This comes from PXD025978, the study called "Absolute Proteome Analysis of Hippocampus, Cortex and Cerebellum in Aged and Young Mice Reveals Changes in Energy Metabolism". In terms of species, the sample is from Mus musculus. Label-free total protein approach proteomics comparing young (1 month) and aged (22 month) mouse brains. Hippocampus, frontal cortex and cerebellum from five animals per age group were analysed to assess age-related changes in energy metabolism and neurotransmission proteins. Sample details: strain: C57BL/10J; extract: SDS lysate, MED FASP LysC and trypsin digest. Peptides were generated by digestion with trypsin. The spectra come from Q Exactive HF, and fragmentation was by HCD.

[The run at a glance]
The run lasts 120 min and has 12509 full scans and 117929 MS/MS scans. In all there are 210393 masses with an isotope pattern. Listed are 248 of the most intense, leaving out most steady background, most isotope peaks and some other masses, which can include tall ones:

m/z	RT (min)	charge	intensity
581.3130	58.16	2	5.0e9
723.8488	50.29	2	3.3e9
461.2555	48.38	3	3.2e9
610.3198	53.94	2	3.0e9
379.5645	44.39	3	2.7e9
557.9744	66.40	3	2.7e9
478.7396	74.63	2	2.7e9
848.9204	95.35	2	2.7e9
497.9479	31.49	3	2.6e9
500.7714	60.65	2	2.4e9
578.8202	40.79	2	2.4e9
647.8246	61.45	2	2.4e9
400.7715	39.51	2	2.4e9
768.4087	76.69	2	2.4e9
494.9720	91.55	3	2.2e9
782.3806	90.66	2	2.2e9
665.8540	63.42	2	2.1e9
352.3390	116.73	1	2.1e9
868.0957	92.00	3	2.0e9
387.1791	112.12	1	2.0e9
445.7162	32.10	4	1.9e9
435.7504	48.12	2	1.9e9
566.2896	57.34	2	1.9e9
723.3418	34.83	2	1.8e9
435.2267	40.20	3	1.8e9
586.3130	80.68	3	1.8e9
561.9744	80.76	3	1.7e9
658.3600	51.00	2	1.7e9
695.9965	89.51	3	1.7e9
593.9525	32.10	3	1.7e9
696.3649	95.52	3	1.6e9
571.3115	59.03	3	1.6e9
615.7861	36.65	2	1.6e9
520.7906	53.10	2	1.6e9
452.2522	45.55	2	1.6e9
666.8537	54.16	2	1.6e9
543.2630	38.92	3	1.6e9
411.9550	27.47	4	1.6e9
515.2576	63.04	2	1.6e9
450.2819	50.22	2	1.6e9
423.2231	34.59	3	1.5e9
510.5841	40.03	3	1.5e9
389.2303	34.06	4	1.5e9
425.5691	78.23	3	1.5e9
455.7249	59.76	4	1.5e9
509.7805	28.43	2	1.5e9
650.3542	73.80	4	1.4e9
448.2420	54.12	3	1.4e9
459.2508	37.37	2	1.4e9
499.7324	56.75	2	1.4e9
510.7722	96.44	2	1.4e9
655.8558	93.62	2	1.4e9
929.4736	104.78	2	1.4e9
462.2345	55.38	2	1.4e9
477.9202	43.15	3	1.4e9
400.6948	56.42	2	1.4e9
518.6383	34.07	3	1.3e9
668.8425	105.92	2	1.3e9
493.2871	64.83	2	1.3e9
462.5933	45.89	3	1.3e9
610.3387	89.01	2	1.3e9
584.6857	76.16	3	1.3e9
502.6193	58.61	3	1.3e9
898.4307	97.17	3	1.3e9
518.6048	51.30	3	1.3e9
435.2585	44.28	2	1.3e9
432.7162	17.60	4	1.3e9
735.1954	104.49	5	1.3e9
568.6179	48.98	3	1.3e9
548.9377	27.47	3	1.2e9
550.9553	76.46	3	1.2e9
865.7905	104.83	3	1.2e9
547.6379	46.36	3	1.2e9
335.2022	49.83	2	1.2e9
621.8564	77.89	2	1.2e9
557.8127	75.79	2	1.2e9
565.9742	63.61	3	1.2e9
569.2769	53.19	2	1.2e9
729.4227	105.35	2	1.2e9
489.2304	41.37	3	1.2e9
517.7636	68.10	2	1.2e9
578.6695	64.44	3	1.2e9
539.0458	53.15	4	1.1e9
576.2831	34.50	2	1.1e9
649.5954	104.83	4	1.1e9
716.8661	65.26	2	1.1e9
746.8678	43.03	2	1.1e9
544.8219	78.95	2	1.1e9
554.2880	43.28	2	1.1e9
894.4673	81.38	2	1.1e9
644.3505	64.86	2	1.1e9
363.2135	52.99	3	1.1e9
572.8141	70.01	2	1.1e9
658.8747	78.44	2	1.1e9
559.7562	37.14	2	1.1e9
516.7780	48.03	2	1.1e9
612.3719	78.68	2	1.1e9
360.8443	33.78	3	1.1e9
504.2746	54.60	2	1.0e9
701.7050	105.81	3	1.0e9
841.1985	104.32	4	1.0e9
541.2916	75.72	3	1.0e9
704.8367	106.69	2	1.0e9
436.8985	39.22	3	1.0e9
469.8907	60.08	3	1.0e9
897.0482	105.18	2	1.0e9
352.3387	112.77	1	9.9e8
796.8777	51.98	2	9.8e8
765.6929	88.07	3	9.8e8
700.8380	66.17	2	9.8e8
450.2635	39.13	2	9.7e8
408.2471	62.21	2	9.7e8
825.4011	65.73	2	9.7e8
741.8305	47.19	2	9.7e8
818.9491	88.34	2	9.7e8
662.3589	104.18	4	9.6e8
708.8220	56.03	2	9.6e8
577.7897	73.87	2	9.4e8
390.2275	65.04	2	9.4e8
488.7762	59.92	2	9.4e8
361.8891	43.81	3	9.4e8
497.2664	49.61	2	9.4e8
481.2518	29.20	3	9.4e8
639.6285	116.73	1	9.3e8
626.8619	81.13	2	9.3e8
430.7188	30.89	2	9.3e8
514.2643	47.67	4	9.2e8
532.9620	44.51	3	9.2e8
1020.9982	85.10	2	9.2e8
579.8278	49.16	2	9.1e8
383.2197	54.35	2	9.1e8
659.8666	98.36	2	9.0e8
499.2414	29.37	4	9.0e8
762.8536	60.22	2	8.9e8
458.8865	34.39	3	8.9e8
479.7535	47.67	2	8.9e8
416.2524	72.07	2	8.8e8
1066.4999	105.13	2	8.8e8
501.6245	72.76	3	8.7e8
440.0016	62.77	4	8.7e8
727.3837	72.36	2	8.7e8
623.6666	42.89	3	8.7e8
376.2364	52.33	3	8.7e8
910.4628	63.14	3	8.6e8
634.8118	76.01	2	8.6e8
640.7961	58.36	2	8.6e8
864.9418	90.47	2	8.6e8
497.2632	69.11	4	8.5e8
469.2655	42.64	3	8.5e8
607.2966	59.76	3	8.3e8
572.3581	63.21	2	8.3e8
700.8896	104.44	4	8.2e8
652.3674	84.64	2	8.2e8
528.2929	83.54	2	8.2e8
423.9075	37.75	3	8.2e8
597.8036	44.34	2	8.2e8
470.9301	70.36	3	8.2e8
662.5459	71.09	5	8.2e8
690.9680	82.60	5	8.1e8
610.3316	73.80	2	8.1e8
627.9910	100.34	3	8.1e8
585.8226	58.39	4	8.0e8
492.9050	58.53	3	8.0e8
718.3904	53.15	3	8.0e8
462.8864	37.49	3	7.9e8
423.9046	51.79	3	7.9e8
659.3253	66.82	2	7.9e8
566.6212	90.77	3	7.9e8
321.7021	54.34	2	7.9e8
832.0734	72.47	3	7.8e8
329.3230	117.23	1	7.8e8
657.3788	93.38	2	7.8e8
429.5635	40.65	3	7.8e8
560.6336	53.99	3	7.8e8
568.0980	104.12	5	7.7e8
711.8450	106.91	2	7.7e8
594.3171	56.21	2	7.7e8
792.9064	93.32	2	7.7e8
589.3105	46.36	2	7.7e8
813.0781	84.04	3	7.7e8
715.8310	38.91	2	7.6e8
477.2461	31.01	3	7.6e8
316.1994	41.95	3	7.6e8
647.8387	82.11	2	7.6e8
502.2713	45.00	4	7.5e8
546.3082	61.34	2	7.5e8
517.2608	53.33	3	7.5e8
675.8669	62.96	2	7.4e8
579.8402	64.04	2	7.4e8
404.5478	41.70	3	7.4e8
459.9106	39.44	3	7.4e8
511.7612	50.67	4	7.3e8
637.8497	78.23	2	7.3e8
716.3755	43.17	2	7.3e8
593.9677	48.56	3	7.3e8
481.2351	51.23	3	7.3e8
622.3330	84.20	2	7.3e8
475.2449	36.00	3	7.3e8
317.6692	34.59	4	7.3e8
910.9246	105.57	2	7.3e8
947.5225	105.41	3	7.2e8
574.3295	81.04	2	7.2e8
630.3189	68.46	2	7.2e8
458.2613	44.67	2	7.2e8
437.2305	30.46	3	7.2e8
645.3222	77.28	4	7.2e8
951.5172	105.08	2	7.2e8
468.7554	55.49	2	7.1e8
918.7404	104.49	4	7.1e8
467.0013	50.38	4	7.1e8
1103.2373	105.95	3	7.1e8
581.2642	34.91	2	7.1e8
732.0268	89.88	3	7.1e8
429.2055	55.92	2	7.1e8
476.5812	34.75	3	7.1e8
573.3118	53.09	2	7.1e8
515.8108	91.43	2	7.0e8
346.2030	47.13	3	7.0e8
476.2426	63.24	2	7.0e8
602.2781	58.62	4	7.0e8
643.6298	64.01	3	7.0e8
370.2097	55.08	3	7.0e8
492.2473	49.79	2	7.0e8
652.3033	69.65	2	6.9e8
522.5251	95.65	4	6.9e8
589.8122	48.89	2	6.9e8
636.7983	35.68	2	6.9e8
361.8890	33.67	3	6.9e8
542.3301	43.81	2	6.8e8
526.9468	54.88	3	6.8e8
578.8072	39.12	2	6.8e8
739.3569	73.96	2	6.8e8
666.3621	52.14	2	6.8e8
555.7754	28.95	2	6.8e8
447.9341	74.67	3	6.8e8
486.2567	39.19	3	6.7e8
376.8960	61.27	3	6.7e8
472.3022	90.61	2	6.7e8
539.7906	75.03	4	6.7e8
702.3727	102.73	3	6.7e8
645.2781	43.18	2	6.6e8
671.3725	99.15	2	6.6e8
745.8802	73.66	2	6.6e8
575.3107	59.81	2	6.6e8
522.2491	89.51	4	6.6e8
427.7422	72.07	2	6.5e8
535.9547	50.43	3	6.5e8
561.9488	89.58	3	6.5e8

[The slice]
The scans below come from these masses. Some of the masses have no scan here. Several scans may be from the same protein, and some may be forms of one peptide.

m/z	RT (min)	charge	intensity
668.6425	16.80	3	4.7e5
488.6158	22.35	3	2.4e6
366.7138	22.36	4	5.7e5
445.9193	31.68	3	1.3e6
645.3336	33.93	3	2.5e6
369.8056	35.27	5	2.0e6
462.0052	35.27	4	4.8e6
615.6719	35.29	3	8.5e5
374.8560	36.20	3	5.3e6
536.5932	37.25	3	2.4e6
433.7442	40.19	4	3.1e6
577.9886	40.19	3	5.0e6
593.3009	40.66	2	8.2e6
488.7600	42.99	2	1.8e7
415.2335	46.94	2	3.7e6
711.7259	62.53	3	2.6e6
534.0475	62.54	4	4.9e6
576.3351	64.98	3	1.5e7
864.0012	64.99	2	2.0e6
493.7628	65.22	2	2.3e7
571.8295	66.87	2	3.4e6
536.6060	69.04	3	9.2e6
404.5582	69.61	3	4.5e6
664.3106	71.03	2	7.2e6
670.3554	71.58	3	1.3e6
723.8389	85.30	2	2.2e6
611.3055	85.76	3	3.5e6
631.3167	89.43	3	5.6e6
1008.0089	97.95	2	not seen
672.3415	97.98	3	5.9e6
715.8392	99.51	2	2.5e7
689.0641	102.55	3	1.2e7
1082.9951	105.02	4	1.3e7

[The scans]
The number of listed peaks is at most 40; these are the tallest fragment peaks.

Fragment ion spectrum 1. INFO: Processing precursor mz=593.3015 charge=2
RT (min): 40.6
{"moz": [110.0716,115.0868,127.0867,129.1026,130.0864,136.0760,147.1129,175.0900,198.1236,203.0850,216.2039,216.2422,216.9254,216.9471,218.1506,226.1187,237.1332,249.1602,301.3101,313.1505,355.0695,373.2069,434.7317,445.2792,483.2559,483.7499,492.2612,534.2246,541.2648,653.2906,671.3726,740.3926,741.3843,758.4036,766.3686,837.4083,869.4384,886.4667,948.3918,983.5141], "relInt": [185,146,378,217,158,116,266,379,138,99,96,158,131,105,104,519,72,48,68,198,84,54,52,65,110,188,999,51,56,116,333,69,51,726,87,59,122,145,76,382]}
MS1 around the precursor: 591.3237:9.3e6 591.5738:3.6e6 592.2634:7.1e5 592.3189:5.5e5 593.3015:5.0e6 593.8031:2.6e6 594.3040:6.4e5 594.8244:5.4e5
Possible identities:
1) AMPQSPENIAK (99%)
From: Intermembrane lipid transfer protein VPS13C (Vps13c, Q8BX70)
Interpreted peaks: 147.1129: y_1 | 218.1506: y_2 | 445.2792: y_4 | 671.3726: y_6 | 758.4036: y_7 | 886.4667: y_8 | 983.5141: y_9 | 492.2612: y_9²⁺ | 203.0850: b_2 | 129.1026: y_1-H2O | 130.0864: y_1-NH3 | 740.3926: y_7-H2O | 741.3843: y_7-NH3 | 869.4384: y_8-NH3 | 434.7317: y_8-H2O²⁺ | 483.2559: y_9-H2O²⁺ | 483.7499: y_9-NH3²⁺ | 175.0900: a_2 | 198.1236: int(PQ-CO) | 226.1187: int(PQ) | 313.1505: int(PQS) | 653.2906: int(PQSPEN)

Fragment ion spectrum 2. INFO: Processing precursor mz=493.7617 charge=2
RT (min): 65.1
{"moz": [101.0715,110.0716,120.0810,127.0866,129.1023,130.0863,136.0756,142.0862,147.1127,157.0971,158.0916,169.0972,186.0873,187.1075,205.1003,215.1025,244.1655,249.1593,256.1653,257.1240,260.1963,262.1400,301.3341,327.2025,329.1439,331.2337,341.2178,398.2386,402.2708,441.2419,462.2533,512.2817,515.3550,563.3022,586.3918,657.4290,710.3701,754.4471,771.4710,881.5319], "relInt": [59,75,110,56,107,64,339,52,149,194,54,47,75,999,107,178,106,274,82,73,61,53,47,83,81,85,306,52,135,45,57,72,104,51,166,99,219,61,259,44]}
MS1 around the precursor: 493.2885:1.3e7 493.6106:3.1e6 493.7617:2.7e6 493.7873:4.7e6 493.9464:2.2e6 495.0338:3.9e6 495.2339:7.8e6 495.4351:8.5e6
Possible identities:
1) YIFTSLDK (95%)
From: Rho guanine nucleotide exchange factor 2 (Arhgef2, Q60875)
Interpreted peaks: 147.1127: y_1 | 262.1400: y_2 | 462.2533: y_4 | 563.3022: y_5 | 710.3701: y_6 | 129.1023: y_1-H2O | 130.0863: y_1-NH3 | 249.1593: a_2 | 120.0810: imm. F | 136.0756: imm. Y

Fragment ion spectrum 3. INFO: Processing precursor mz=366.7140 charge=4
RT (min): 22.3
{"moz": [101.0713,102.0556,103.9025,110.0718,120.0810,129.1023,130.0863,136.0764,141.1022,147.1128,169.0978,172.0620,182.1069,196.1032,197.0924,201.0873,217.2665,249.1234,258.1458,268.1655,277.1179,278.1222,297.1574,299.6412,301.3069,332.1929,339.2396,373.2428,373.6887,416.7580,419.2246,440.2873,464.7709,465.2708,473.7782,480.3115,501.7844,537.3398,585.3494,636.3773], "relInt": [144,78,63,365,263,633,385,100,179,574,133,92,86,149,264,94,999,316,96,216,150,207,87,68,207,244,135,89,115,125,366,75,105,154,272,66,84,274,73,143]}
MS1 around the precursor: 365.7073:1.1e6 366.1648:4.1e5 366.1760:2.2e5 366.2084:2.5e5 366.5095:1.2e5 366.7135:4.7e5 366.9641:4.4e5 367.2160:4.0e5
Possible identities:
1) KPLVAVHSNVSGQK (99%)
From: Malonyl-CoA-acyl carrier protein transacylase, mitochondrial (Mcat, Q8R3F5)
Interpreted peaks: 147.1128: y_1 | 332.1929: y_3 | 419.2246: y_4 | 339.2396: b_3 | 373.2428: b_7²⁺ | 416.7580: b_8²⁺ | 473.7782: b_9²⁺ | 129.1023: y_1-H2O | 130.0863: y_1-NH3 | 258.1458: y_2-NH3 | 464.7709: b_9-H2O²⁺ | 101.0713: imm. Q | 110.0718: imm. H

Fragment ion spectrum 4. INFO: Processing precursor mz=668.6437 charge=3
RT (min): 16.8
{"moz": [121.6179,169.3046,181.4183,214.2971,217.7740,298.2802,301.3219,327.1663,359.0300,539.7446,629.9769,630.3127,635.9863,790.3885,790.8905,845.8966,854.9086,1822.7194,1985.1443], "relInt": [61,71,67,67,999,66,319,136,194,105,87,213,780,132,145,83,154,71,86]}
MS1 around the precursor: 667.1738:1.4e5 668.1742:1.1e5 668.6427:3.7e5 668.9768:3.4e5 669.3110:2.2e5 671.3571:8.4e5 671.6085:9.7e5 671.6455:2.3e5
Possible identities: unidentified

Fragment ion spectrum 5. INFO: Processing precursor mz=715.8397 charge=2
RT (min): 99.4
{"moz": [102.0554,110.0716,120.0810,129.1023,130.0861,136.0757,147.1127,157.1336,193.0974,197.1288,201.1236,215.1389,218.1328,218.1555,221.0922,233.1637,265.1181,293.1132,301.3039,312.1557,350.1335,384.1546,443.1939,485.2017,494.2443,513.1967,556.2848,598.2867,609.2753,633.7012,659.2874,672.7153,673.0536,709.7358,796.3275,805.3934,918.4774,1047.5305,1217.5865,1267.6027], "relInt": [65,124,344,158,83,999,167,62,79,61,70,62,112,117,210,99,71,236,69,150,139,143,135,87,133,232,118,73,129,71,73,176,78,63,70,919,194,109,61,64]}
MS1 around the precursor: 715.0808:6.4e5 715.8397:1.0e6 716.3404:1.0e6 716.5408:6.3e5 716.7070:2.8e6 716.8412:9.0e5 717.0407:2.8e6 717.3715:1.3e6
Possible identities:
1) YGYEIPVDMLCK (99%)
From: Proteasome subunit alpha type-6 (Psma6, Q9QUM9)
Interpreted peaks: 147.1127: y_1 | 494.2443: y_4 | 609.2753: y_5 | 805.3934: y_7 | 918.4774: y_8 | 1267.6027: y_11 | 221.0922: b_2 | 384.1546: b_3 | 513.1967: b_4 | 129.1023: y_1-H2O | 130.0861: y_1-NH3 | 193.0974: a_2 | 485.2017: a_4 | 197.1288: int(PV) | 265.1181: int(YE-CO) | 293.1132: int(YE) | 312.1557: int(PVD) | 350.1335: int(GYE) | 443.1939: int(PVDM) | 659.2874: int(PVDMLC) | 102.0554: imm. E | 136.0757: imm. Y

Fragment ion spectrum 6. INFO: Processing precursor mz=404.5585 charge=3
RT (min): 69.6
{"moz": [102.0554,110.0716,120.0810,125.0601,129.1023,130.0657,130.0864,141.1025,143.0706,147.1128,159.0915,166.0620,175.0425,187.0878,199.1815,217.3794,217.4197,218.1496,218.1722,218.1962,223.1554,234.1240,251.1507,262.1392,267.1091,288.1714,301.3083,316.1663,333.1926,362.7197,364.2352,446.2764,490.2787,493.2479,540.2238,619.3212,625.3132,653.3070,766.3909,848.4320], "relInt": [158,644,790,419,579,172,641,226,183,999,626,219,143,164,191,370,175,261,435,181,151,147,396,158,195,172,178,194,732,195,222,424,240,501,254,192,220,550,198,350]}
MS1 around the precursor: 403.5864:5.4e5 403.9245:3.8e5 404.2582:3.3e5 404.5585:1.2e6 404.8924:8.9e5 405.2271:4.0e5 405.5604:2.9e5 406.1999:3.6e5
Possible identities:
1) LIHEGCLLWK (99%)
From: Rho guanine nucleotide exchange factor 2 (Arhgef2, Q60875)
Interpreted peaks: 147.1128: y_1 | 333.1926: y_2 | 446.2764: y_3 | 848.4320: y_7 | 493.2479: y_8²⁺ | 364.2352: b_3 | 653.3070: b_6 | 766.3909: b_7 | 129.1023: y_1-H2O | 130.0864: y_1-NH3 | 316.1663: y_2-NH3 | 199.1815: a_2 | 625.3132: a_6 | 223.1554: int(IH-CO) | 251.1507: int(IH) | 267.1091: int(HE) | 102.0554: imm. E | 110.0716: imm. H | 159.0915: imm. W

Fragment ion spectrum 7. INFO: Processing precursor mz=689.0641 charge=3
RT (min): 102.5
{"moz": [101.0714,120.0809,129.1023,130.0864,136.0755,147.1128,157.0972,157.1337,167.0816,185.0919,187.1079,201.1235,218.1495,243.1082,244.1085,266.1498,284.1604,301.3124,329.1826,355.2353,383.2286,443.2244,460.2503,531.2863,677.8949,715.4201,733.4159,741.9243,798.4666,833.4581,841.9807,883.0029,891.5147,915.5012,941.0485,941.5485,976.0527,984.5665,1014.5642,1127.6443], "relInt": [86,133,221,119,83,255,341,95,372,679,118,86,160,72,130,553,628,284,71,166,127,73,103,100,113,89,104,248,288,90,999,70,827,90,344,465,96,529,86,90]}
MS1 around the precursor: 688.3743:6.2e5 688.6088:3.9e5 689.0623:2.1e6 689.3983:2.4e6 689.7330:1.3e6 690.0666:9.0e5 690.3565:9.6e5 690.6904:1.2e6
Possible identities:
1) PSVVSLQNLIVRDIANQAK (99%)
From: Rho guanine nucleotide exchange factor 2 (Arhgef2, Q60875)
Interpreted peaks: 147.1128: y_1 | 218.1495: y_2 | 460.2503: y_4 | 531.2863: y_5 | 266.1498: y_5²⁺ | 915.5012: y_8 | 1014.5642: y_9 | 1127.6443: y_10 | 677.8949: y_12²⁺ | 741.9243: y_13²⁺ | 798.4666: y_14²⁺ | 841.9807: y_15²⁺ | 891.5147: y_16²⁺ | 941.0485: y_17²⁺ | 984.5665: y_18²⁺ | 185.0919: b_2 | 284.1604: b_3 | 383.2286: b_4 | 129.1023: y_1-H2O | 130.0864: y_1-NH3 | 201.1235: y_2-NH3 | 329.1826: y_3-NH3 | 443.2244: y_4-NH3 | 733.4159: y_13-NH3²⁺ | 883.0029: y_16-NH3²⁺ | 976.0527: y_18-NH3²⁺ | 167.0816: b_2-H2O | 157.0972: a_2 | 355.2353: a_4 | 187.1079: int(SV) | 243.1082: int(QN) | 101.0714: imm. Q | 941.5485: y_17²⁺+i

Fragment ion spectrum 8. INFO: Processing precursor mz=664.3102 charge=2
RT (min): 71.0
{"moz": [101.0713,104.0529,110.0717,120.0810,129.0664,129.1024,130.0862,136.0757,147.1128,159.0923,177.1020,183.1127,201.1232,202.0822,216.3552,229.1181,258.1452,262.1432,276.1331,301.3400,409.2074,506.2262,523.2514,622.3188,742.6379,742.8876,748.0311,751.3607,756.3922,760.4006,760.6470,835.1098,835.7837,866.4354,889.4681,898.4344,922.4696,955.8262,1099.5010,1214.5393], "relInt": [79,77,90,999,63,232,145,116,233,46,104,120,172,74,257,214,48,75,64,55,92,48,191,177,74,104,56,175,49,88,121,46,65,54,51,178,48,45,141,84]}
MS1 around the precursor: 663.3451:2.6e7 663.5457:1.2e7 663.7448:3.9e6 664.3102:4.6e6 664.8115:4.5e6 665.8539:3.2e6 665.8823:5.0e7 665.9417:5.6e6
Possible identities:
1) LDSNFEVNFDK (99%)
From: Intermembrane lipid transfer protein VPS13C (Vps13c, Q8BX70)
Interpreted peaks: 147.1128: y_1 | 262.1432: y_2 | 409.2074: y_3 | 523.2514: y_4 | 622.3188: y_5 | 751.3607: y_6 | 898.4344: y_7 | 1099.5010: y_9 | 1214.5393: y_10 | 229.1181: b_2 | 129.1024: y_1-H2O | 130.0862: y_1-NH3 | 506.2262: y_4-NH3 | 201.1232: a_2 | 202.0822: int(SN) | 120.0810: imm. F

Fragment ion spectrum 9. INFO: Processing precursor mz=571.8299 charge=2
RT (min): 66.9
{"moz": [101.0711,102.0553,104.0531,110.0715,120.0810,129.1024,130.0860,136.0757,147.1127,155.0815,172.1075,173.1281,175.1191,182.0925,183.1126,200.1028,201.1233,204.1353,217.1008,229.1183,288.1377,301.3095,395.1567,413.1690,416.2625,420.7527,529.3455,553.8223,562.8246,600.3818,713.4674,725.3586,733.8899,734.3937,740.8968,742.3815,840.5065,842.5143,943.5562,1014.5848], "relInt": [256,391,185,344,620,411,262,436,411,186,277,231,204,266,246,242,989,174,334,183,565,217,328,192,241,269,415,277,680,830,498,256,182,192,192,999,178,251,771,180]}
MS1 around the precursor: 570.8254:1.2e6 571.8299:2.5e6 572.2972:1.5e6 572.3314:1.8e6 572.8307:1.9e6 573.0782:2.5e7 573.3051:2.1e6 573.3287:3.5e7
Possible identities:
1) QATELALLQR (99%)
From: Rho guanine nucleotide exchange factor 2 (Arhgef2, Q60875)
Interpreted peaks: 175.1191: y_1 | 416.2625: y_3 | 529.3455: y_4 | 600.3818: y_5 | 713.4674: y_6 | 842.5143: y_7 | 943.5562: y_8 | 1014.5848: y_9 | 200.1028: b_2 | 182.0925: b_2-H2O | 413.1690: b_4-NH3 | 101.0711: a_1 | 172.1075: a_2 | 562.8246: p-H2O²⁺ | 102.0553: imm. E

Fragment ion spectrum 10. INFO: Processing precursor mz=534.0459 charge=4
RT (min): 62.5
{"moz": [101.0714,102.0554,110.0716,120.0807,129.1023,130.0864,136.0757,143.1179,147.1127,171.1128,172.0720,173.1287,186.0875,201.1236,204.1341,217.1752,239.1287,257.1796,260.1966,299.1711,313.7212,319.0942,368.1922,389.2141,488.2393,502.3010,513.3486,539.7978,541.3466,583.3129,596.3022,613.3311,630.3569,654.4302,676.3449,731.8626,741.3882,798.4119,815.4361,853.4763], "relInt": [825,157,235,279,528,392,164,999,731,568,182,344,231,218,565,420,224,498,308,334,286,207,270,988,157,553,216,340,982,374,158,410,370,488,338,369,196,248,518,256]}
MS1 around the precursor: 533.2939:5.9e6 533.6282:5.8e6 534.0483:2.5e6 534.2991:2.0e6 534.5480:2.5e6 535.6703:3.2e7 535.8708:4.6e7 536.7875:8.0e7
Possible identities:
1) LARTVLQADSPQHDVEILK (90%)
From: Intermembrane lipid transfer protein VPS13C (Vps13c, Q8BX70)
Interpreted peaks: 147.1127: y_1 | 260.1966: y_2 | 853.4763: y_7 | 539.7978: y_9²⁺ | 583.3129: y_10²⁺ | 389.2141: y_10³⁺ | 676.3449: y_12²⁺ | 541.3466: b_5 | 654.4302: b_6 | 129.1023: y_1-H2O | 130.0864: y_1-NH3 | 731.8626: y_13-NH3²⁺ | 513.3486: a_5 | 101.0714: imm. Q | 102.0554: imm. E | 110.0716: imm. H

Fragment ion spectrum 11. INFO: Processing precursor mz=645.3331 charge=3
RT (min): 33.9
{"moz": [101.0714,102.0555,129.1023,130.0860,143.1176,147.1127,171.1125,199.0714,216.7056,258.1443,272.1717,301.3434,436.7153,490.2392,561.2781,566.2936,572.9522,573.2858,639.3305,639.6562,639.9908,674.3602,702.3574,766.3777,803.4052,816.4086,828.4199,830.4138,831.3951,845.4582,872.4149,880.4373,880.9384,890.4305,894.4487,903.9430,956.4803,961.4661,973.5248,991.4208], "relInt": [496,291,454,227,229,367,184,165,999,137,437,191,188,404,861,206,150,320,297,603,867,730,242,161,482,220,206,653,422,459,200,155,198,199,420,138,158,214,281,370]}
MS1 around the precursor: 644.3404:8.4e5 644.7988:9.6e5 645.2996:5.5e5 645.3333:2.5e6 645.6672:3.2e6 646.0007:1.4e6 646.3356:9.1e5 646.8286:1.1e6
Possible identities:
1) RAFDAIESAQSARQQQK (99%)
From: Intermembrane lipid transfer protein VPS13C (Vps13c, Q8BX70)
Interpreted peaks: 147.1127: y_1 | 845.4582: y_7 | 973.5248: y_8 | 566.2936: y_10²⁺ | 490.2392: b_4 | 561.2781: b_5 | 674.3602: b_6 | 803.4052: b_7 | 890.4305: b_8 | 961.4661: b_9 | 702.3574: b_13²⁺ | 766.3777: b_14²⁺ | 830.4138: b_15²⁺ | 894.4487: b_16²⁺ | 129.1023: y_1-H2O | 130.0860: y_1-NH3 | 258.1443: y_2-NH3 | 828.4199: y_7-NH3 | 956.4803: y_8-NH3 | 880.4373: y_16-H2O²⁺ | 880.9384: y_16-NH3²⁺ | 872.4149: b_8-H2O | 436.7153: b_8-H2O²⁺ | 639.3305: p-H2O³⁺ | 639.6562: p-NH3³⁺ | 101.0714: imm. Q | 102.0555: imm. E | 639.9908: p-NH3³⁺+i

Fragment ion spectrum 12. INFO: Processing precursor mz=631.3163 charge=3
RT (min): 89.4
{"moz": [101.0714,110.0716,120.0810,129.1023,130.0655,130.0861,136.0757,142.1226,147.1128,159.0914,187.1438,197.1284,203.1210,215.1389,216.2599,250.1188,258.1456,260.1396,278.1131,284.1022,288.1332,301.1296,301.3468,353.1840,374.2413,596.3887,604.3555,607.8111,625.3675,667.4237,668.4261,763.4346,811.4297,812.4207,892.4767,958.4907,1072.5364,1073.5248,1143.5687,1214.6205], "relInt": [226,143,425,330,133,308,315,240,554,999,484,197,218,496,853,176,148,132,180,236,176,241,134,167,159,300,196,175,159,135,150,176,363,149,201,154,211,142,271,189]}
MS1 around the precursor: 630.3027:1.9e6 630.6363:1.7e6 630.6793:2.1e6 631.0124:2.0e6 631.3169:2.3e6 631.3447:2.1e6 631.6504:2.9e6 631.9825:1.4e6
Possible identities:
1) LTWNYAANFGEHDLLK (99%)
From: Intermembrane lipid transfer protein VPS13C (Vps13c, Q8BX70)
Interpreted peaks: 147.1128: y_1 | 187.1438: y_3²⁺ | 625.3675: y_5 | 811.4297: y_7 | 958.4907: y_8 | 1072.5364: y_9 | 1143.5687: y_10 | 1214.6205: y_11 | 607.8111: y_11²⁺ | 215.1389: b_2 | 129.1023: y_1-H2O | 130.0861: y_1-NH3 | 197.1284: b_2-H2O | 250.1188: int(NY-CO) | 260.1396: int(TW-CO) | 278.1131: int(NY) | 288.1332: int(TW) | 301.1296: int(WN) | 110.0716: imm. H | 120.0810: imm. F | 136.0757: imm. Y | 159.0914: imm. W

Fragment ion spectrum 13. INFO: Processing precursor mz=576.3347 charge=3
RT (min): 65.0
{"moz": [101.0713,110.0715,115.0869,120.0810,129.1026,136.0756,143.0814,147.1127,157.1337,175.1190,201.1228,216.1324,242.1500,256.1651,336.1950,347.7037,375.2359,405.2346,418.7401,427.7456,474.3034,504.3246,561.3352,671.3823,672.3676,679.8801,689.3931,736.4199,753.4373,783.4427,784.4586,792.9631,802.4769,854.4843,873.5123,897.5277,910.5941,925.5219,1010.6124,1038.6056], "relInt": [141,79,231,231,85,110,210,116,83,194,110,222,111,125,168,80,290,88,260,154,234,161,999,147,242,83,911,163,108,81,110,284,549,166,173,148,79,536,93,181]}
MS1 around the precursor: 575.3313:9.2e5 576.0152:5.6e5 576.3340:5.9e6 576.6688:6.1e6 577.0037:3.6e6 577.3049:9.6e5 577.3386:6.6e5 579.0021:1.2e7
Possible identities:
1) AALLRNNTALQSVSLR (99%)
From: Rho guanine nucleotide exchange factor 2 (Arhgef2, Q60875)
Interpreted peaks: 175.1190: y_1 | 375.2359: y_3 | 474.3034: y_4 | 561.3352: y_5 | 689.3931: y_6 | 802.4769: y_7 | 873.5123: y_8 | 679.8801: y_12²⁺ | 736.4199: y_13²⁺ | 792.9631: y_14²⁺ | 143.0814: b_2 | 256.1651: b_3 | 753.4373: b_7 | 854.4843: b_8 | 427.7456: b_8²⁺ | 925.5219: b_9 | 1038.6056: b_10 | 671.3823: y_6-H2O | 672.3676: y_6-NH3 | 336.1950: y_6-H2O²⁺ | 418.7401: b_8-H2O²⁺ | 115.0869: a_2 | 897.5277: a_9 | 1010.6124: a_10 | 201.1228: int(SL) | 242.1500: int(LQ) | 101.0713: imm. Q

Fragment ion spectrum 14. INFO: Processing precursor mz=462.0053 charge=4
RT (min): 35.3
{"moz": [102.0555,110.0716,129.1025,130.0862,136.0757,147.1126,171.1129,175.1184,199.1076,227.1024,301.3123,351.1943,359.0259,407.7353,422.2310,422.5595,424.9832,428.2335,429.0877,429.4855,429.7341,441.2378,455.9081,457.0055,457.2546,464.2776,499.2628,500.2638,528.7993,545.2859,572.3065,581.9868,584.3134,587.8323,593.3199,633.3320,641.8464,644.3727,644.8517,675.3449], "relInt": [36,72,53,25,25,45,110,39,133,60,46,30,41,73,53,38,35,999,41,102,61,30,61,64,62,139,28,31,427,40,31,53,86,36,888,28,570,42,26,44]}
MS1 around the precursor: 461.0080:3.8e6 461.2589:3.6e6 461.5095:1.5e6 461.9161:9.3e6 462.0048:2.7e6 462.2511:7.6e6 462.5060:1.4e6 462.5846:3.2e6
Possible identities:
1) TSRVLQYRSEEIHVK (60%)
2) anything else (40%)
From: Intermembrane lipid transfer protein VPS13C (Vps13c, Q8BX70), if the peptide is right
Interpreted peaks: 147.1126: y_1 | 581.9868: y_14³⁺ | 675.3449: b_11²⁺ | 129.1025: y_1-H2O | 130.0862: y_1-NH3 | 102.0555: imm. E | 110.0716: imm. H | 136.0757: imm. Y

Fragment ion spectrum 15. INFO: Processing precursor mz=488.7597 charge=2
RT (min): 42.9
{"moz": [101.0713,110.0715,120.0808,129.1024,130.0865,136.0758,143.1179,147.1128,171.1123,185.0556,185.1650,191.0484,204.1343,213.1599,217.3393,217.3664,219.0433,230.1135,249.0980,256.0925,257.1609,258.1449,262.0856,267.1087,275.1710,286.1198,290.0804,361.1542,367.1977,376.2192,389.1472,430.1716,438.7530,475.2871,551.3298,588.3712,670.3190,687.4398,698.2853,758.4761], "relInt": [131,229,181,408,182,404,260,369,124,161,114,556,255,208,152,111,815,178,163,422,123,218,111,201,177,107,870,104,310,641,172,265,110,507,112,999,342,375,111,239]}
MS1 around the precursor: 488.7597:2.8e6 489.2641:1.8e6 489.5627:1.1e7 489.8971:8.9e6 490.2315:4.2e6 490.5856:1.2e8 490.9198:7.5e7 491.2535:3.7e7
Possible identities:
1) DCAVIVTQK (99%)
From: Proteasome subunit alpha type-6 (Psma6, Q9QUM9)
Interpreted peaks: 147.1128: y_1 | 275.1710: y_2 | 376.2192: y_3 | 475.2871: y_4 | 588.3712: y_5 | 687.4398: y_6 | 758.4761: y_7 | 219.0433: b_2 | 290.0804: b_3 | 389.1472: b_4 | 129.1024: y_1-H2O | 130.0865: y_1-NH3 | 257.1609: y_2-H2O | 258.1449: y_2-NH3 | 191.0484: a_2 | 262.0856: a_3 | 361.1542: a_4 | 143.1179: int(AV-CO) | 171.1123: int(AV) | 185.1650: int(VI-CO) | 213.1599: int(VI) | 230.1135: int(TQ) | 101.0713: imm. Q
Probably co-isolated: EHYPNGVCTVYGK, 3+, precursor 489.56. Ions: 204.1343: y_2 | 267.1087: b_2 | 367.1977: y_3 | 430.1716: b_3 | 670.3190: y_6 | 698.2853: b_6

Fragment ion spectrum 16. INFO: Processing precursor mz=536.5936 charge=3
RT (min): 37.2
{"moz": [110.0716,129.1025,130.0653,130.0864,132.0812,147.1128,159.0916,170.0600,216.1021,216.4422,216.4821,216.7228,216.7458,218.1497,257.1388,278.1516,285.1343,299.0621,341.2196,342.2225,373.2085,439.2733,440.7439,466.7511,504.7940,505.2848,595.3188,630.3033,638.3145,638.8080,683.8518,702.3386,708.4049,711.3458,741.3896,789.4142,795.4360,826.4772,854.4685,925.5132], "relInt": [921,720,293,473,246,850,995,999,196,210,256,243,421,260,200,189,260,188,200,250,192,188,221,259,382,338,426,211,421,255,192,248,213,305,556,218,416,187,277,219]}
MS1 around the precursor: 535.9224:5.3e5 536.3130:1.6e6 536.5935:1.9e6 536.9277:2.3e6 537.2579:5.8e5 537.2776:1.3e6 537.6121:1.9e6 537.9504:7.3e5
Possible identities:
1) WEQTMHSIYERK (99%)
From: Malonyl-CoA-acyl carrier protein transacylase, mitochondrial (Mcat, Q8R3F5)
Interpreted peaks: 147.1128: y_1 | 595.3188: y_4 | 708.4049: y_5 | 795.4360: y_6 | 466.7511: y_7²⁺ | 711.3458: y_11²⁺ | 129.1025: y_1-H2O | 130.0864: y_1-NH3 | 638.3145: y_10-NH3²⁺ | 702.3386: y_11-H2O²⁺ | 110.0716: imm. H | 159.0916: imm. W

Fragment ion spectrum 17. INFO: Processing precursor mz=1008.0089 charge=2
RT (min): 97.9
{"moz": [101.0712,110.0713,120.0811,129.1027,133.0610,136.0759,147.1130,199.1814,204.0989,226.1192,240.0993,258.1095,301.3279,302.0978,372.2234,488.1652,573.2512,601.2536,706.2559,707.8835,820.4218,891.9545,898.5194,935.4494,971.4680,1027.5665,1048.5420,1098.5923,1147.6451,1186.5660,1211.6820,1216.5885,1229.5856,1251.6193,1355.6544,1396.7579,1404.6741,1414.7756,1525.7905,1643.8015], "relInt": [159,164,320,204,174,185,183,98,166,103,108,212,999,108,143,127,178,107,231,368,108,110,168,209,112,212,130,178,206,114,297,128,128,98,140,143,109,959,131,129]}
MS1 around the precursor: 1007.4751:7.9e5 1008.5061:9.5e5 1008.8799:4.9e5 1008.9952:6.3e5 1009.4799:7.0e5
Possible identities:
1) GDEEGIPAVVIDMSGLREK (90%)
From: Plastin-2 (Lcp1, Q61233)
Interpreted peaks: 147.1130: y_1 | 820.4218: y_7 | 935.4494: y_8 | 1048.5420: y_9 | 1414.7756: y_13 | 707.8835: y_13²⁺ | 302.0978: b_3 | 488.1652: b_5 | 601.2536: b_6 | 129.1027: y_1-H2O | 1396.7579: y_13-H2O | 573.2512: a_6

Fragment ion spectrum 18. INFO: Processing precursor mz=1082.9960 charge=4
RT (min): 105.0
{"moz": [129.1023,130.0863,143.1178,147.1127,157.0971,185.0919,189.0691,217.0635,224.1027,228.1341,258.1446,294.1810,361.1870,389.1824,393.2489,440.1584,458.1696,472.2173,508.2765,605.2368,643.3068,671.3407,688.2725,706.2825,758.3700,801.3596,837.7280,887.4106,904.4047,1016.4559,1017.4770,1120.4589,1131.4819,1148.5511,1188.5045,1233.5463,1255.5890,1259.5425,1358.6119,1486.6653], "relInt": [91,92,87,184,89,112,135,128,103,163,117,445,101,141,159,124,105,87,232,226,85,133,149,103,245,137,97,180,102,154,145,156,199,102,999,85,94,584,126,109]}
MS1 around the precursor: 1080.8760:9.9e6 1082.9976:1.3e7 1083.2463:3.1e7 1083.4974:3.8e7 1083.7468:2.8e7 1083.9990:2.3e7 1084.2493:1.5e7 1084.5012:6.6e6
Possible identities:
1) ARAEAMQEASEAVPSGM(+15.99)LSVLGQRQSNFSFACLEAQEHCK selected as M+2 (40%)
2) ARAEAMQEASEAVP(+15.99)SGMLSVLGQRQSNFSFACLEAQEHCK selected as M+2 (10%)
3) anything else (50%)
These differ only in where the modification sits.
From: Malonyl-CoA-acyl carrier protein transacylase, mitochondrial (Mcat, Q8R3F5), if the peptide is right
Interpreted peaks (best match): 147.1127: y_1 | 1131.4819: y_10 | 1148.5511: y_20²⁺ | 758.3700: b_7 | 887.4106: b_8 | 129.1023: y_1-H2O | 130.0863: y_1-NH3

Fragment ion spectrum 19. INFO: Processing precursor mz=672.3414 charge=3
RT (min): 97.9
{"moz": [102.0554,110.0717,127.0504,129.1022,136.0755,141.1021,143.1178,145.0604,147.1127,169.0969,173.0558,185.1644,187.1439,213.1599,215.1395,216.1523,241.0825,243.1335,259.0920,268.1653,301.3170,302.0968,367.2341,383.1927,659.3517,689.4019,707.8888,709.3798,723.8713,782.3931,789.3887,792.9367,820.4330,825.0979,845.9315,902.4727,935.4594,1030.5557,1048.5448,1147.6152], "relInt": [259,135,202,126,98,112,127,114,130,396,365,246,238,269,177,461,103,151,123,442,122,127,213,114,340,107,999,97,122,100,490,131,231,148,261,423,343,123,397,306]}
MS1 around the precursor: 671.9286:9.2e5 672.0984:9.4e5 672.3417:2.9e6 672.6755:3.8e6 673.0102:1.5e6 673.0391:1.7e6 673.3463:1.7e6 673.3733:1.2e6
The same neutral mass as scan 17, at another charge and at about the same time. The peaks in common include scan 17's b_3, y_1, y_7, y_8, y_9 and y_13²⁺.
Possible identities:
1) GDEEGIPAVVIDMSGLREK (99%)
From: Plastin-2 (Lcp1, Q61233)
Interpreted peaks: 147.1127: y_1 | 689.4019: y_6 | 820.4330: y_7 | 935.4594: y_8 | 1048.5448: y_9 | 1147.6152: y_10 | 707.8888: y_13²⁺ | 792.9367: y_15²⁺ | 173.0558: b_2 | 302.0968: b_3 | 129.1022: y_1-H2O | 145.0604: a_2 | 268.1653: int(GIP) | 367.2341: int(PAVV) | 102.0554: imm. E

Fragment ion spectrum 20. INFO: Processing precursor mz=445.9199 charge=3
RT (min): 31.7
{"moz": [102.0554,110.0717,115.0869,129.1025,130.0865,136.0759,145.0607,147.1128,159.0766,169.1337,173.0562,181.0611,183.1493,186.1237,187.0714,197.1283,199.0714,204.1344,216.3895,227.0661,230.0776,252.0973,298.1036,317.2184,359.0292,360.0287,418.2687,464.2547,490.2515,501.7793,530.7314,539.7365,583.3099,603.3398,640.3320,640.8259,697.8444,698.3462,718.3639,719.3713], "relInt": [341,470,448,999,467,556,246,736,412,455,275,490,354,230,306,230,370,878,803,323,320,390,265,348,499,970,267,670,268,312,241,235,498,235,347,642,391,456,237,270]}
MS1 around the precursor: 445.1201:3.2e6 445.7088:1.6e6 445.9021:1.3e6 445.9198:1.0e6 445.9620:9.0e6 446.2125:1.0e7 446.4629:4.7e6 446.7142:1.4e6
Possible identities:
1) PLVAVHSNVSGQK (50%)
2) TGSVFGGLVRDVK selected as M+1 (15%)
3) anything else (35%)
More than one peptide fits the precursor and some of the fragments.
From: Malonyl-CoA-acyl carrier protein transacylase, mitochondrial (Mcat, Q8R3F5), if the peptide is right
Interpreted peaks (best match): 147.1128: y_1 | 719.3713: y_7 | 129.1025: y_1-H2O | 130.0865: y_1-NH3 | 183.1493: a_2 | 110.0717: imm. H

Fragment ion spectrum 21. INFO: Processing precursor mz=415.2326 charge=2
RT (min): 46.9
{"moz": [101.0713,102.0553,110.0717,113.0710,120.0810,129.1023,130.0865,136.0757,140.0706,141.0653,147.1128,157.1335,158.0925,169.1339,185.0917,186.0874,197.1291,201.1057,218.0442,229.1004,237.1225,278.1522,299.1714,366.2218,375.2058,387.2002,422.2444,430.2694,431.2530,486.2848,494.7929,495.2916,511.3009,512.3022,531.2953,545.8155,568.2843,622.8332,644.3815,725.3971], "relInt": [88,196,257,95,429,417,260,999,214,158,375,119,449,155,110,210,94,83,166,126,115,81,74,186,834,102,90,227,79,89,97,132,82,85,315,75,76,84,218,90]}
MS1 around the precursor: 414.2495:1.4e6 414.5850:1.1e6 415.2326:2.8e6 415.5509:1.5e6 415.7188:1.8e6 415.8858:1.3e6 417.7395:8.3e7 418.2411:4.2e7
Possible identities:
1) NALGVPMK (99%)
From: Intermembrane lipid transfer protein VPS13C (Vps13c, Q8BX70)
Interpreted peaks: 147.1128: y_1 | 278.1522: y_2 | 375.2058: y_3 | 531.2953: y_5 | 644.3815: y_6 | 186.0874: b_2 | 299.1714: b_3 | 129.1023: y_1-H2O | 130.0865: y_1-NH3 | 158.0925: a_2

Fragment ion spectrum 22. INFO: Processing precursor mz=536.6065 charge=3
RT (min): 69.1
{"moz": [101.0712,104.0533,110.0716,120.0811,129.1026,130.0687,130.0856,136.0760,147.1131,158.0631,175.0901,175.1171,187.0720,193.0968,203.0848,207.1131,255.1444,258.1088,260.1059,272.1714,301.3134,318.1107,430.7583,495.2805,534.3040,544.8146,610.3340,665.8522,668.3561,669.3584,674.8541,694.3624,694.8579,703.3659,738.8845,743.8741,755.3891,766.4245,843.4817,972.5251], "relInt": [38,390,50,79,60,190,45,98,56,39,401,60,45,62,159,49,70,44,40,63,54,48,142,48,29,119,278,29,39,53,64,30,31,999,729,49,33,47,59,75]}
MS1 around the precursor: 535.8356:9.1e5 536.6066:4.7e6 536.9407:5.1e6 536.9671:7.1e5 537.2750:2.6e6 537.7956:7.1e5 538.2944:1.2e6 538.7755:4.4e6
Possible identities:
1) MAGEMVEGLRYVPR (99%)
From: Fractalkine (Cx3cl1, O35188)
Interpreted peaks: 175.1171: y_1 | 272.1714: y_2 | 534.3040: y_4 | 430.7583: y_7²⁺ | 495.2805: y_8²⁺ | 544.8146: y_9²⁺ | 610.3340: y_10²⁺ | 674.8541: y_11²⁺ | 703.3659: y_12²⁺ | 738.8845: y_13²⁺ | 203.0848: b_2 | 260.1059: b_3 | 255.1444: y_2-NH3 | 843.4817: y_7-NH3 | 972.5251: y_8-NH3 | 665.8522: y_11-H2O²⁺ | 694.3624: y_12-H2O²⁺ | 694.8579: y_12-NH3²⁺ | 175.0901: a_2 | 187.0720: int(GE) | 258.1088: int(AGE) | 318.1107: int(GEM) | 104.0533: imm. M | 136.0760: imm. Y

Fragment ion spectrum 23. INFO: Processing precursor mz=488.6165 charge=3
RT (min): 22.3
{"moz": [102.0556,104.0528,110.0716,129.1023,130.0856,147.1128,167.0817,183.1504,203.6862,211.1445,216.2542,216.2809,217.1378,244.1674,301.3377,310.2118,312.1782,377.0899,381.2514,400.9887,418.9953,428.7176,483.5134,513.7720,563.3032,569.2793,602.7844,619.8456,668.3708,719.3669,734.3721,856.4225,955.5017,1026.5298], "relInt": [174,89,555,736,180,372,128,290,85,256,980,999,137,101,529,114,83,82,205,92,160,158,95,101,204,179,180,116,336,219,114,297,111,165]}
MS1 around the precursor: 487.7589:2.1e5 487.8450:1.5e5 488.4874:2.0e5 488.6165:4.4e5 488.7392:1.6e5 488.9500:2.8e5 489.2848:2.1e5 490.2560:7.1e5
Possible identities:
1) KPLVAVHSNVSGQK (99%)
From: Malonyl-CoA-acyl carrier protein transacylase, mitochondrial (Mcat, Q8R3F5)
Interpreted peaks: 147.1128: y_1 | 719.3669: y_7 | 856.4225: y_8 | 428.7176: y_8²⁺ | 955.5017: y_9 | 1026.5298: y_10 | 513.7720: y_10²⁺ | 563.3032: y_11²⁺ | 619.8456: y_12²⁺ | 668.3708: y_13²⁺ | 129.1023: y_1-H2O | 130.0856: y_1-NH3 | 211.1445: b_4-NH3²⁺ | 310.2118: int(PLV) | 381.2514: int(PLVA) | 110.0716: imm. H

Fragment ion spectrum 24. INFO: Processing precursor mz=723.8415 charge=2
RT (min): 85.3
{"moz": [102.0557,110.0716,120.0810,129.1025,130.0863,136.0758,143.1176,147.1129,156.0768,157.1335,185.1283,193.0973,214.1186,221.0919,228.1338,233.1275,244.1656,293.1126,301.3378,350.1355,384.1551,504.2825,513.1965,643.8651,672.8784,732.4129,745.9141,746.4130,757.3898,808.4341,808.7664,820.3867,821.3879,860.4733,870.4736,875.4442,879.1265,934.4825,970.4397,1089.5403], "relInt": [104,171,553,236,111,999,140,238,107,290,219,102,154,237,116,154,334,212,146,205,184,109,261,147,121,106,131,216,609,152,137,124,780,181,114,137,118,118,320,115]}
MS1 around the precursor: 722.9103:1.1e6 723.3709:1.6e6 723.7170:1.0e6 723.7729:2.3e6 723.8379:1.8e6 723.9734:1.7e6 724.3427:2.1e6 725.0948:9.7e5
Against scan 5, the neutral mass is about 16.00 Da heavier. Shared peaks include that scan's b_2, b_3, b_4 and y_1. Moved by the same mass: that scan's y_7 to 821.3879.
Possible identities:
1) YGYEIPVDM(+15.99)LCK (90%)
From: Proteasome subunit alpha type-6 (Psma6, Q9QUM9)
Interpreted peaks: 147.1129: y_1 | 821.3879: y_7 | 221.0919: b_2 | 384.1551: b_3 | 513.1965: b_4 | 129.1025: y_1-H2O | 130.0863: y_1-NH3 | 757.3898: y_7-CH4SO | 870.4736: y_8-CH4SO | 193.0973: a_2 | 350.1355: int(GYE) | 102.0557: imm. E | 136.0758: imm. Y

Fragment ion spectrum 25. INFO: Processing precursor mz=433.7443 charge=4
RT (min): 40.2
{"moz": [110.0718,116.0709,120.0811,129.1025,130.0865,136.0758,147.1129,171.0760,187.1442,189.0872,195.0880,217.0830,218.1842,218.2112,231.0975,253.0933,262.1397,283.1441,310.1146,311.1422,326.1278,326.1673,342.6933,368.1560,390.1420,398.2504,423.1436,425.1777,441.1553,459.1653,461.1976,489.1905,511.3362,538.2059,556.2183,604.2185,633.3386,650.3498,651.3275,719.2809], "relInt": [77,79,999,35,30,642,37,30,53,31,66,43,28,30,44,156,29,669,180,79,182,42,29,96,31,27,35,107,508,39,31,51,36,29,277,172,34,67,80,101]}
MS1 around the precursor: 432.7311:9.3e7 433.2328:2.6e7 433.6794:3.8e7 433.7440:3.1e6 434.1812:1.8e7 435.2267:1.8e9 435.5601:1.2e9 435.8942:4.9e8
Possible identities:
1) QRLIYQGRVLQDDK (90%)
From: Large proline-rich protein BAG6 (Bag6, Q9Z1R2)
Interpreted peaks: 147.1129: y_1 | 262.1397: y_2 | 189.0872: y_3²⁺ | 398.2504: b_3 | 511.3362: b_4 | 129.1025: y_1-H2O | 130.0865: y_1-NH3 | 136.0758: imm. Y

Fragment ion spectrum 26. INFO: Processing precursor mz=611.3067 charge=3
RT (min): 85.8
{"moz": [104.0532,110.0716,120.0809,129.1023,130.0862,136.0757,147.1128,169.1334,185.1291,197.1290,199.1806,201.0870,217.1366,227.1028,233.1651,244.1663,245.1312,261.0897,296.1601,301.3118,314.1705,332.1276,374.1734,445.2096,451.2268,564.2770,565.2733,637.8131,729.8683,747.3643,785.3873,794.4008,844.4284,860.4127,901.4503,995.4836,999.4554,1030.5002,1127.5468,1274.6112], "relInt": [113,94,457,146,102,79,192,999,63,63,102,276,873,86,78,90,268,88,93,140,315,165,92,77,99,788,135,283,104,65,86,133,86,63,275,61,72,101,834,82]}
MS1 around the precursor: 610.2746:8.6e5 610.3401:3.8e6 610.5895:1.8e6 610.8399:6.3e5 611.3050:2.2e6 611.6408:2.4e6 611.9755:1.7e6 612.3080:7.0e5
Possible identities:
1) LMEALFPEGPERWEK (99%)
From: Rho guanine nucleotide exchange factor 2 (Arhgef2, Q60875)
Interpreted peaks: 147.1128: y_1 | 844.4284: y_6 | 901.4503: y_7 | 451.2268: y_7²⁺ | 1030.5002: y_8 | 1127.5468: y_9 | 564.2770: y_9²⁺ | 1274.6112: y_10 | 637.8131: y_10²⁺ | 729.8683: y_12²⁺ | 794.4008: y_13²⁺ | 245.1312: b_2 | 374.1734: b_3 | 445.2096: b_4 | 129.1023: y_1-H2O | 130.0862: y_1-NH3 | 785.3873: y_13-H2O²⁺ | 217.1366: a_2 | 185.1291: int(AL) | 201.0870: int(EA) | 227.1028: int(PE) | 261.0897: int(ME) | 296.1601: int(EAL-H2O) | 314.1705: int(EAL) | 332.1276: int(MEA) | 104.0532: imm. M | 120.0809: imm. F

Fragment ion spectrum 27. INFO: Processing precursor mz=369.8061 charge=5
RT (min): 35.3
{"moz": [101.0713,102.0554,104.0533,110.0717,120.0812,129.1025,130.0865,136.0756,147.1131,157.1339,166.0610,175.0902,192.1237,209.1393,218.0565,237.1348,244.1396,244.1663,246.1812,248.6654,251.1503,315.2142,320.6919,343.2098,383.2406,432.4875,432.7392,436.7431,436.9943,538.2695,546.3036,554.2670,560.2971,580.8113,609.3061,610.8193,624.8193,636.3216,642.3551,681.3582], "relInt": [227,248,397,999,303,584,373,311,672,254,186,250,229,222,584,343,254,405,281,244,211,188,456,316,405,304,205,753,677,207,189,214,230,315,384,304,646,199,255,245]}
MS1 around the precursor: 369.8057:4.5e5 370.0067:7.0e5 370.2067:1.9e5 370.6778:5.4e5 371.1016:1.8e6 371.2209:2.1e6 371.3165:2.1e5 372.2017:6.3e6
Possible identities:
1) TSRVLQYRSEEIHVK (99%)
From: Intermembrane lipid transfer protein VPS13C (Vps13c, Q8BX70)
Interpreted peaks: 147.1131: y_1 | 246.1812: y_2 | 383.2406: y_3 | 192.1237: y_3²⁺ | 248.6654: y_4²⁺ | 580.8113: y_9²⁺ | 343.2098: b_6²⁺ | 546.3036: b_9²⁺ | 610.8193: b_10²⁺ | 129.1025: y_1-H2O | 130.0865: y_1-NH3 | 636.3216: y_10-NH3²⁺ | 101.0713: imm. Q | 102.0554: imm. E | 110.0717: imm. H | 136.0756: imm. Y

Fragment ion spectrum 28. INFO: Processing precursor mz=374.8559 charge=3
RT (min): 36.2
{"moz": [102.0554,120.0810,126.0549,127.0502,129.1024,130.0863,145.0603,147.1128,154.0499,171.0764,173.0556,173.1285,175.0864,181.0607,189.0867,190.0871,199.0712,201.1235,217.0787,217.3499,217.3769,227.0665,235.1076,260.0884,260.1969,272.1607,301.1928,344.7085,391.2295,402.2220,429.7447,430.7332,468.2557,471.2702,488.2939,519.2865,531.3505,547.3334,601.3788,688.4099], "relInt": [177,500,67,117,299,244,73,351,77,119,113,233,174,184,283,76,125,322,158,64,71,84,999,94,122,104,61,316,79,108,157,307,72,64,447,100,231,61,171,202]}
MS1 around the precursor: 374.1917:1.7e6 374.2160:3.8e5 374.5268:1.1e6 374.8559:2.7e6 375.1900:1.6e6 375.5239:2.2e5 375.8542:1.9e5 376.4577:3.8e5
Possible identities:
1) DFGDSLARGGK (99%)
From: Intermembrane lipid transfer protein VPS13C (Vps13c, Q8BX70)
Interpreted peaks: 147.1128: y_1 | 488.2939: y_5 | 601.3788: y_6 | 301.1928: y_6²⁺ | 688.4099: y_7 | 344.7085: y_7²⁺ | 402.2220: y_8²⁺ | 430.7332: y_9²⁺ | 129.1024: y_1-H2O | 130.0863: y_1-NH3 | 471.2702: y_5-NH3 | 235.1076: a_2 | 145.0603: int(GD-CO) | 173.0556: int(GD) | 173.1285: int(SL-CO) | 201.1235: int(SL) | 260.0884: int(GDS) | 272.1607: int(SLA) | 120.0810: imm. F

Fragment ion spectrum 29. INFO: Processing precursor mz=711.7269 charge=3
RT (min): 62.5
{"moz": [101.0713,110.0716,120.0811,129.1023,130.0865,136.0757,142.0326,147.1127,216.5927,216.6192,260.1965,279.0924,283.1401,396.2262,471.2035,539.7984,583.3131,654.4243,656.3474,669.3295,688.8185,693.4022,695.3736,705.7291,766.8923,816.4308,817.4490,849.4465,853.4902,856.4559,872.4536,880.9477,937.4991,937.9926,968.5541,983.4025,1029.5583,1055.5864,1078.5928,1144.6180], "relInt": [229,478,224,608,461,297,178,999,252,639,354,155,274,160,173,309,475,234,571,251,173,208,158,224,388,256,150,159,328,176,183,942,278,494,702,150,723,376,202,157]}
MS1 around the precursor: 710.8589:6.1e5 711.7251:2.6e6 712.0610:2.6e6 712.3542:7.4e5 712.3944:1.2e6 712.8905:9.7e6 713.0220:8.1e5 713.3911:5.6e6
The same neutral mass as scan 10, in a different charge state and at about the same time. Shared peaks include scan 10's b_6, y_1, y_2, y_7, y_9²⁺ and y_10²⁺.
Possible identities:
1) LARTVLQADSPQHDVEILK (99%)
From: Intermembrane lipid transfer protein VPS13C (Vps13c, Q8BX70)
Interpreted peaks: 147.1127: y_1 | 260.1965: y_2 | 853.4902: y_7 | 1078.5928: y_9 | 539.7984: y_9²⁺ | 583.3131: y_10²⁺ | 654.4243: b_6 | 968.5541: b_9 | 1055.5864: b_10 | 766.8923: b_14²⁺ | 816.4308: b_15²⁺ | 880.9477: b_16²⁺ | 937.4991: b_17²⁺ | 129.1023: y_1-H2O | 130.0865: y_1-NH3 | 705.7291: p-H2O³⁺ | 101.0713: imm. Q | 110.0716: imm. H | 937.9926: b_17²⁺+i

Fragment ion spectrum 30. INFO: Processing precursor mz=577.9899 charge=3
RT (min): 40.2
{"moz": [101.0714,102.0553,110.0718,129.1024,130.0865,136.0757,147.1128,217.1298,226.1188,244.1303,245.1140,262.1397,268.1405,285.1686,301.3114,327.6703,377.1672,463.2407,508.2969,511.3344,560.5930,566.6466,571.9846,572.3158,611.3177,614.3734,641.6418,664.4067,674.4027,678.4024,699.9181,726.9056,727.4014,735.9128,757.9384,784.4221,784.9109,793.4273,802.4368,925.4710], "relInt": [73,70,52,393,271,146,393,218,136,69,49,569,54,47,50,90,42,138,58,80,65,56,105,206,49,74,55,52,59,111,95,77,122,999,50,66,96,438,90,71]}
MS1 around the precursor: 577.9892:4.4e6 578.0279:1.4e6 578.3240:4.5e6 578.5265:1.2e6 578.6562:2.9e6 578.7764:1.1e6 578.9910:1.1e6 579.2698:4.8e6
Same neutral mass as scan 25, at another charge and at about the same time. The peaks in common include that scan's b_4, y_1 and y_2.
Possible identities:
1) QRLIYQGRVLQDDK (99%)
From: Large proline-rich protein BAG6 (Bag6, Q9Z1R2)
Interpreted peaks: 147.1128: y_1 | 262.1397: y_2 | 377.1672: y_3 | 611.3177: y_10²⁺ | 802.4368: y_13²⁺ | 285.1686: b_2 | 511.3344: b_4 | 674.4027: b_5 | 508.2969: b_8²⁺ | 614.3734: b_10²⁺ | 678.4024: b_11²⁺ | 735.9128: b_12²⁺ | 793.4273: b_13²⁺ | 129.1024: y_1-H2O | 130.0865: y_1-NH3 | 244.1303: y_2-H2O | 245.1140: y_2-NH3 | 268.1405: b_2-NH3 | 726.9056: b_12-H2O²⁺ | 727.4014: b_12-NH3²⁺ | 784.4221: b_13-H2O²⁺ | 784.9109: b_13-NH3²⁺ | 101.0714: a_1 | 571.9846: p-H2O³⁺ | 572.3158: p-NH3³⁺ | 136.0757: imm. Y

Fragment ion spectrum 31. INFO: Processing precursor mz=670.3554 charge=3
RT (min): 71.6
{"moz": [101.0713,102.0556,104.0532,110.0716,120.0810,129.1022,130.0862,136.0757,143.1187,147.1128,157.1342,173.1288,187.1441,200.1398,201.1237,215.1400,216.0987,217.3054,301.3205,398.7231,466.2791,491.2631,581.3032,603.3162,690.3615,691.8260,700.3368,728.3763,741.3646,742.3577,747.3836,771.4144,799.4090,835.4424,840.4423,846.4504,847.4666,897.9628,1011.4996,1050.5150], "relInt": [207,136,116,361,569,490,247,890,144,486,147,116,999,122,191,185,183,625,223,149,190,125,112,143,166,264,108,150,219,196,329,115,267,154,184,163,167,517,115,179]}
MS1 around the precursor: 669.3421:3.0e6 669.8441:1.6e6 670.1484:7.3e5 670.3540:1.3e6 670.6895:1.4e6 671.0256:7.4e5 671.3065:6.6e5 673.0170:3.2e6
Possible identities:
1) TLDSQTRTFIVGAQMNVK (90%)
From: Large proline-rich protein BAG6 (Bag6, Q9Z1R2)
Interpreted peaks: 147.1128: y_1 | 491.2631: y_4 | 690.3615: y_6 | 747.3836: y_7 | 846.4504: y_8 | 840.4423: y_15²⁺ | 897.9628: y_16²⁺ | 215.1400: b_2 | 1050.5150: b_9 | 129.1022: y_1-H2O | 130.0862: y_1-NH3 | 187.1441: a_2 | 216.0987: int(SQ) | 101.0713: imm. Q | 104.0532: imm. M | 120.0810: imm. F

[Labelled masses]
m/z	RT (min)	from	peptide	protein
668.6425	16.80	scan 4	no label	-
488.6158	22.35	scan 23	KPLVAVHSNVSGQK	Mcat
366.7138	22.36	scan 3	KPLVAVHSNVSGQK	Mcat
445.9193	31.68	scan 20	PLVAVHSNVSGQK (uncertain)	Mcat, if the peptide is right
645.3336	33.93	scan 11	RAFDAIESAQSARQQQK	Vps13c
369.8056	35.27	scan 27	TSRVLQYRSEEIHVK	Vps13c
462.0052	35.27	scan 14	TSRVLQYRSEEIHVK (uncertain)	Vps13c, if the peptide is right
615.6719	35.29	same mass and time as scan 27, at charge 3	TSRVLQYRSEEIHVK	Vps13c
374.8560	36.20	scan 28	DFGDSLARGGK	Vps13c
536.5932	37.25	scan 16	WEQTMHSIYERK	Mcat
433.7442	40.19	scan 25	QRLIYQGRVLQDDK	Bag6
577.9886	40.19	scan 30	QRLIYQGRVLQDDK	Bag6
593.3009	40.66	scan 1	AMPQSPENIAK	Vps13c
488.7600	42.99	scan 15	DCAVIVTQK	Psma6
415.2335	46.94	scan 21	NALGVPMK	Vps13c
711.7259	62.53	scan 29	LARTVLQADSPQHDVEILK	Vps13c
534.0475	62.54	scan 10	LARTVLQADSPQHDVEILK	Vps13c
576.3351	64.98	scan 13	AALLRNNTALQSVSLR	Arhgef2
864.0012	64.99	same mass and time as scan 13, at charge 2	AALLRNNTALQSVSLR	Arhgef2
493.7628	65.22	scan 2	YIFTSLDK	Arhgef2
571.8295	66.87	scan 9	QATELALLQR	Arhgef2
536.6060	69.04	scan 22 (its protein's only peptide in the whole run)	MAGEMVEGLRYVPR	Cx3cl1 (rests on one peptide)
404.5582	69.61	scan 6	LIHEGCLLWK	Arhgef2
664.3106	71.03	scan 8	LDSNFEVNFDK	Vps13c
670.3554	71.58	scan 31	TLDSQTRTFIVGAQMNVK	Bag6
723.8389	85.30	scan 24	YGYEIPVDM(+15.99)LCK	Psma6
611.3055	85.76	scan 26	LMEALFPEGPERWEK	Arhgef2
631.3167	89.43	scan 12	LTWNYAANFGEHDLLK	Vps13c
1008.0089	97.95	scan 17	GDEEGIPAVVIDMSGLREK	Lcp1
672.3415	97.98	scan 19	GDEEGIPAVVIDMSGLREK	Lcp1
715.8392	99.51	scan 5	YGYEIPVDMLCK	Psma6
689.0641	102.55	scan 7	PSVVSLQNLIVRDIANQAK	Arhgef2
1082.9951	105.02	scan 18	ARAEAMQEASEAVPSGM(+15.99)LSVLGQRQSNFSFACLEAQEHCK selected as M+2 (only a guess)	Mcat, if the peptide is right

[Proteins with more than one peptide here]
- Scans 1, 8, 10, 11, 12, 21, 27, 28 and 29: 8 peptides of Intermembrane lipid transfer protein VPS13C (Vps13c, Q8BX70). These scans cover residues 1813-1831, 2062-2072, 2423-2430, 2773-2787, 3015-3030, 3151-3161, 3507-3517 and 3716-3732 of its 3748 residues. Scan 14 may belong here too.
- Scans 2, 6, 7, 9, 13 and 26: 6 peptides of Rho guanine nucleotide exchange factor 2 (Arhgef2, Q60875). These scans cover residues 96-111, 474-483, 511-537, 761-775 and 799-808 of its 985 residues.
- Scans 3, 16 and 23: 2 peptides of Malonyl-CoA-acyl carrier protein transacylase, mitochondrial (Mcat, Q8R3F5). These scans cover residues 290-303 and 324-335 of its 381 residues. Scans 18 and 20 may belong here too.
- Scans 5, 15 and 24: 2 peptides of Proteasome subunit alpha type-6 (Psma6, Q9QUM9). These scans cover residues 46-54 and 105-116 of its 246 residues.
- Scans 25, 30 and 31: 2 peptides of Large proline-rich protein BAG6 (Bag6, Q9Z1R2). These scans cover residues 23-40 and 57-70 of its 1154 residues.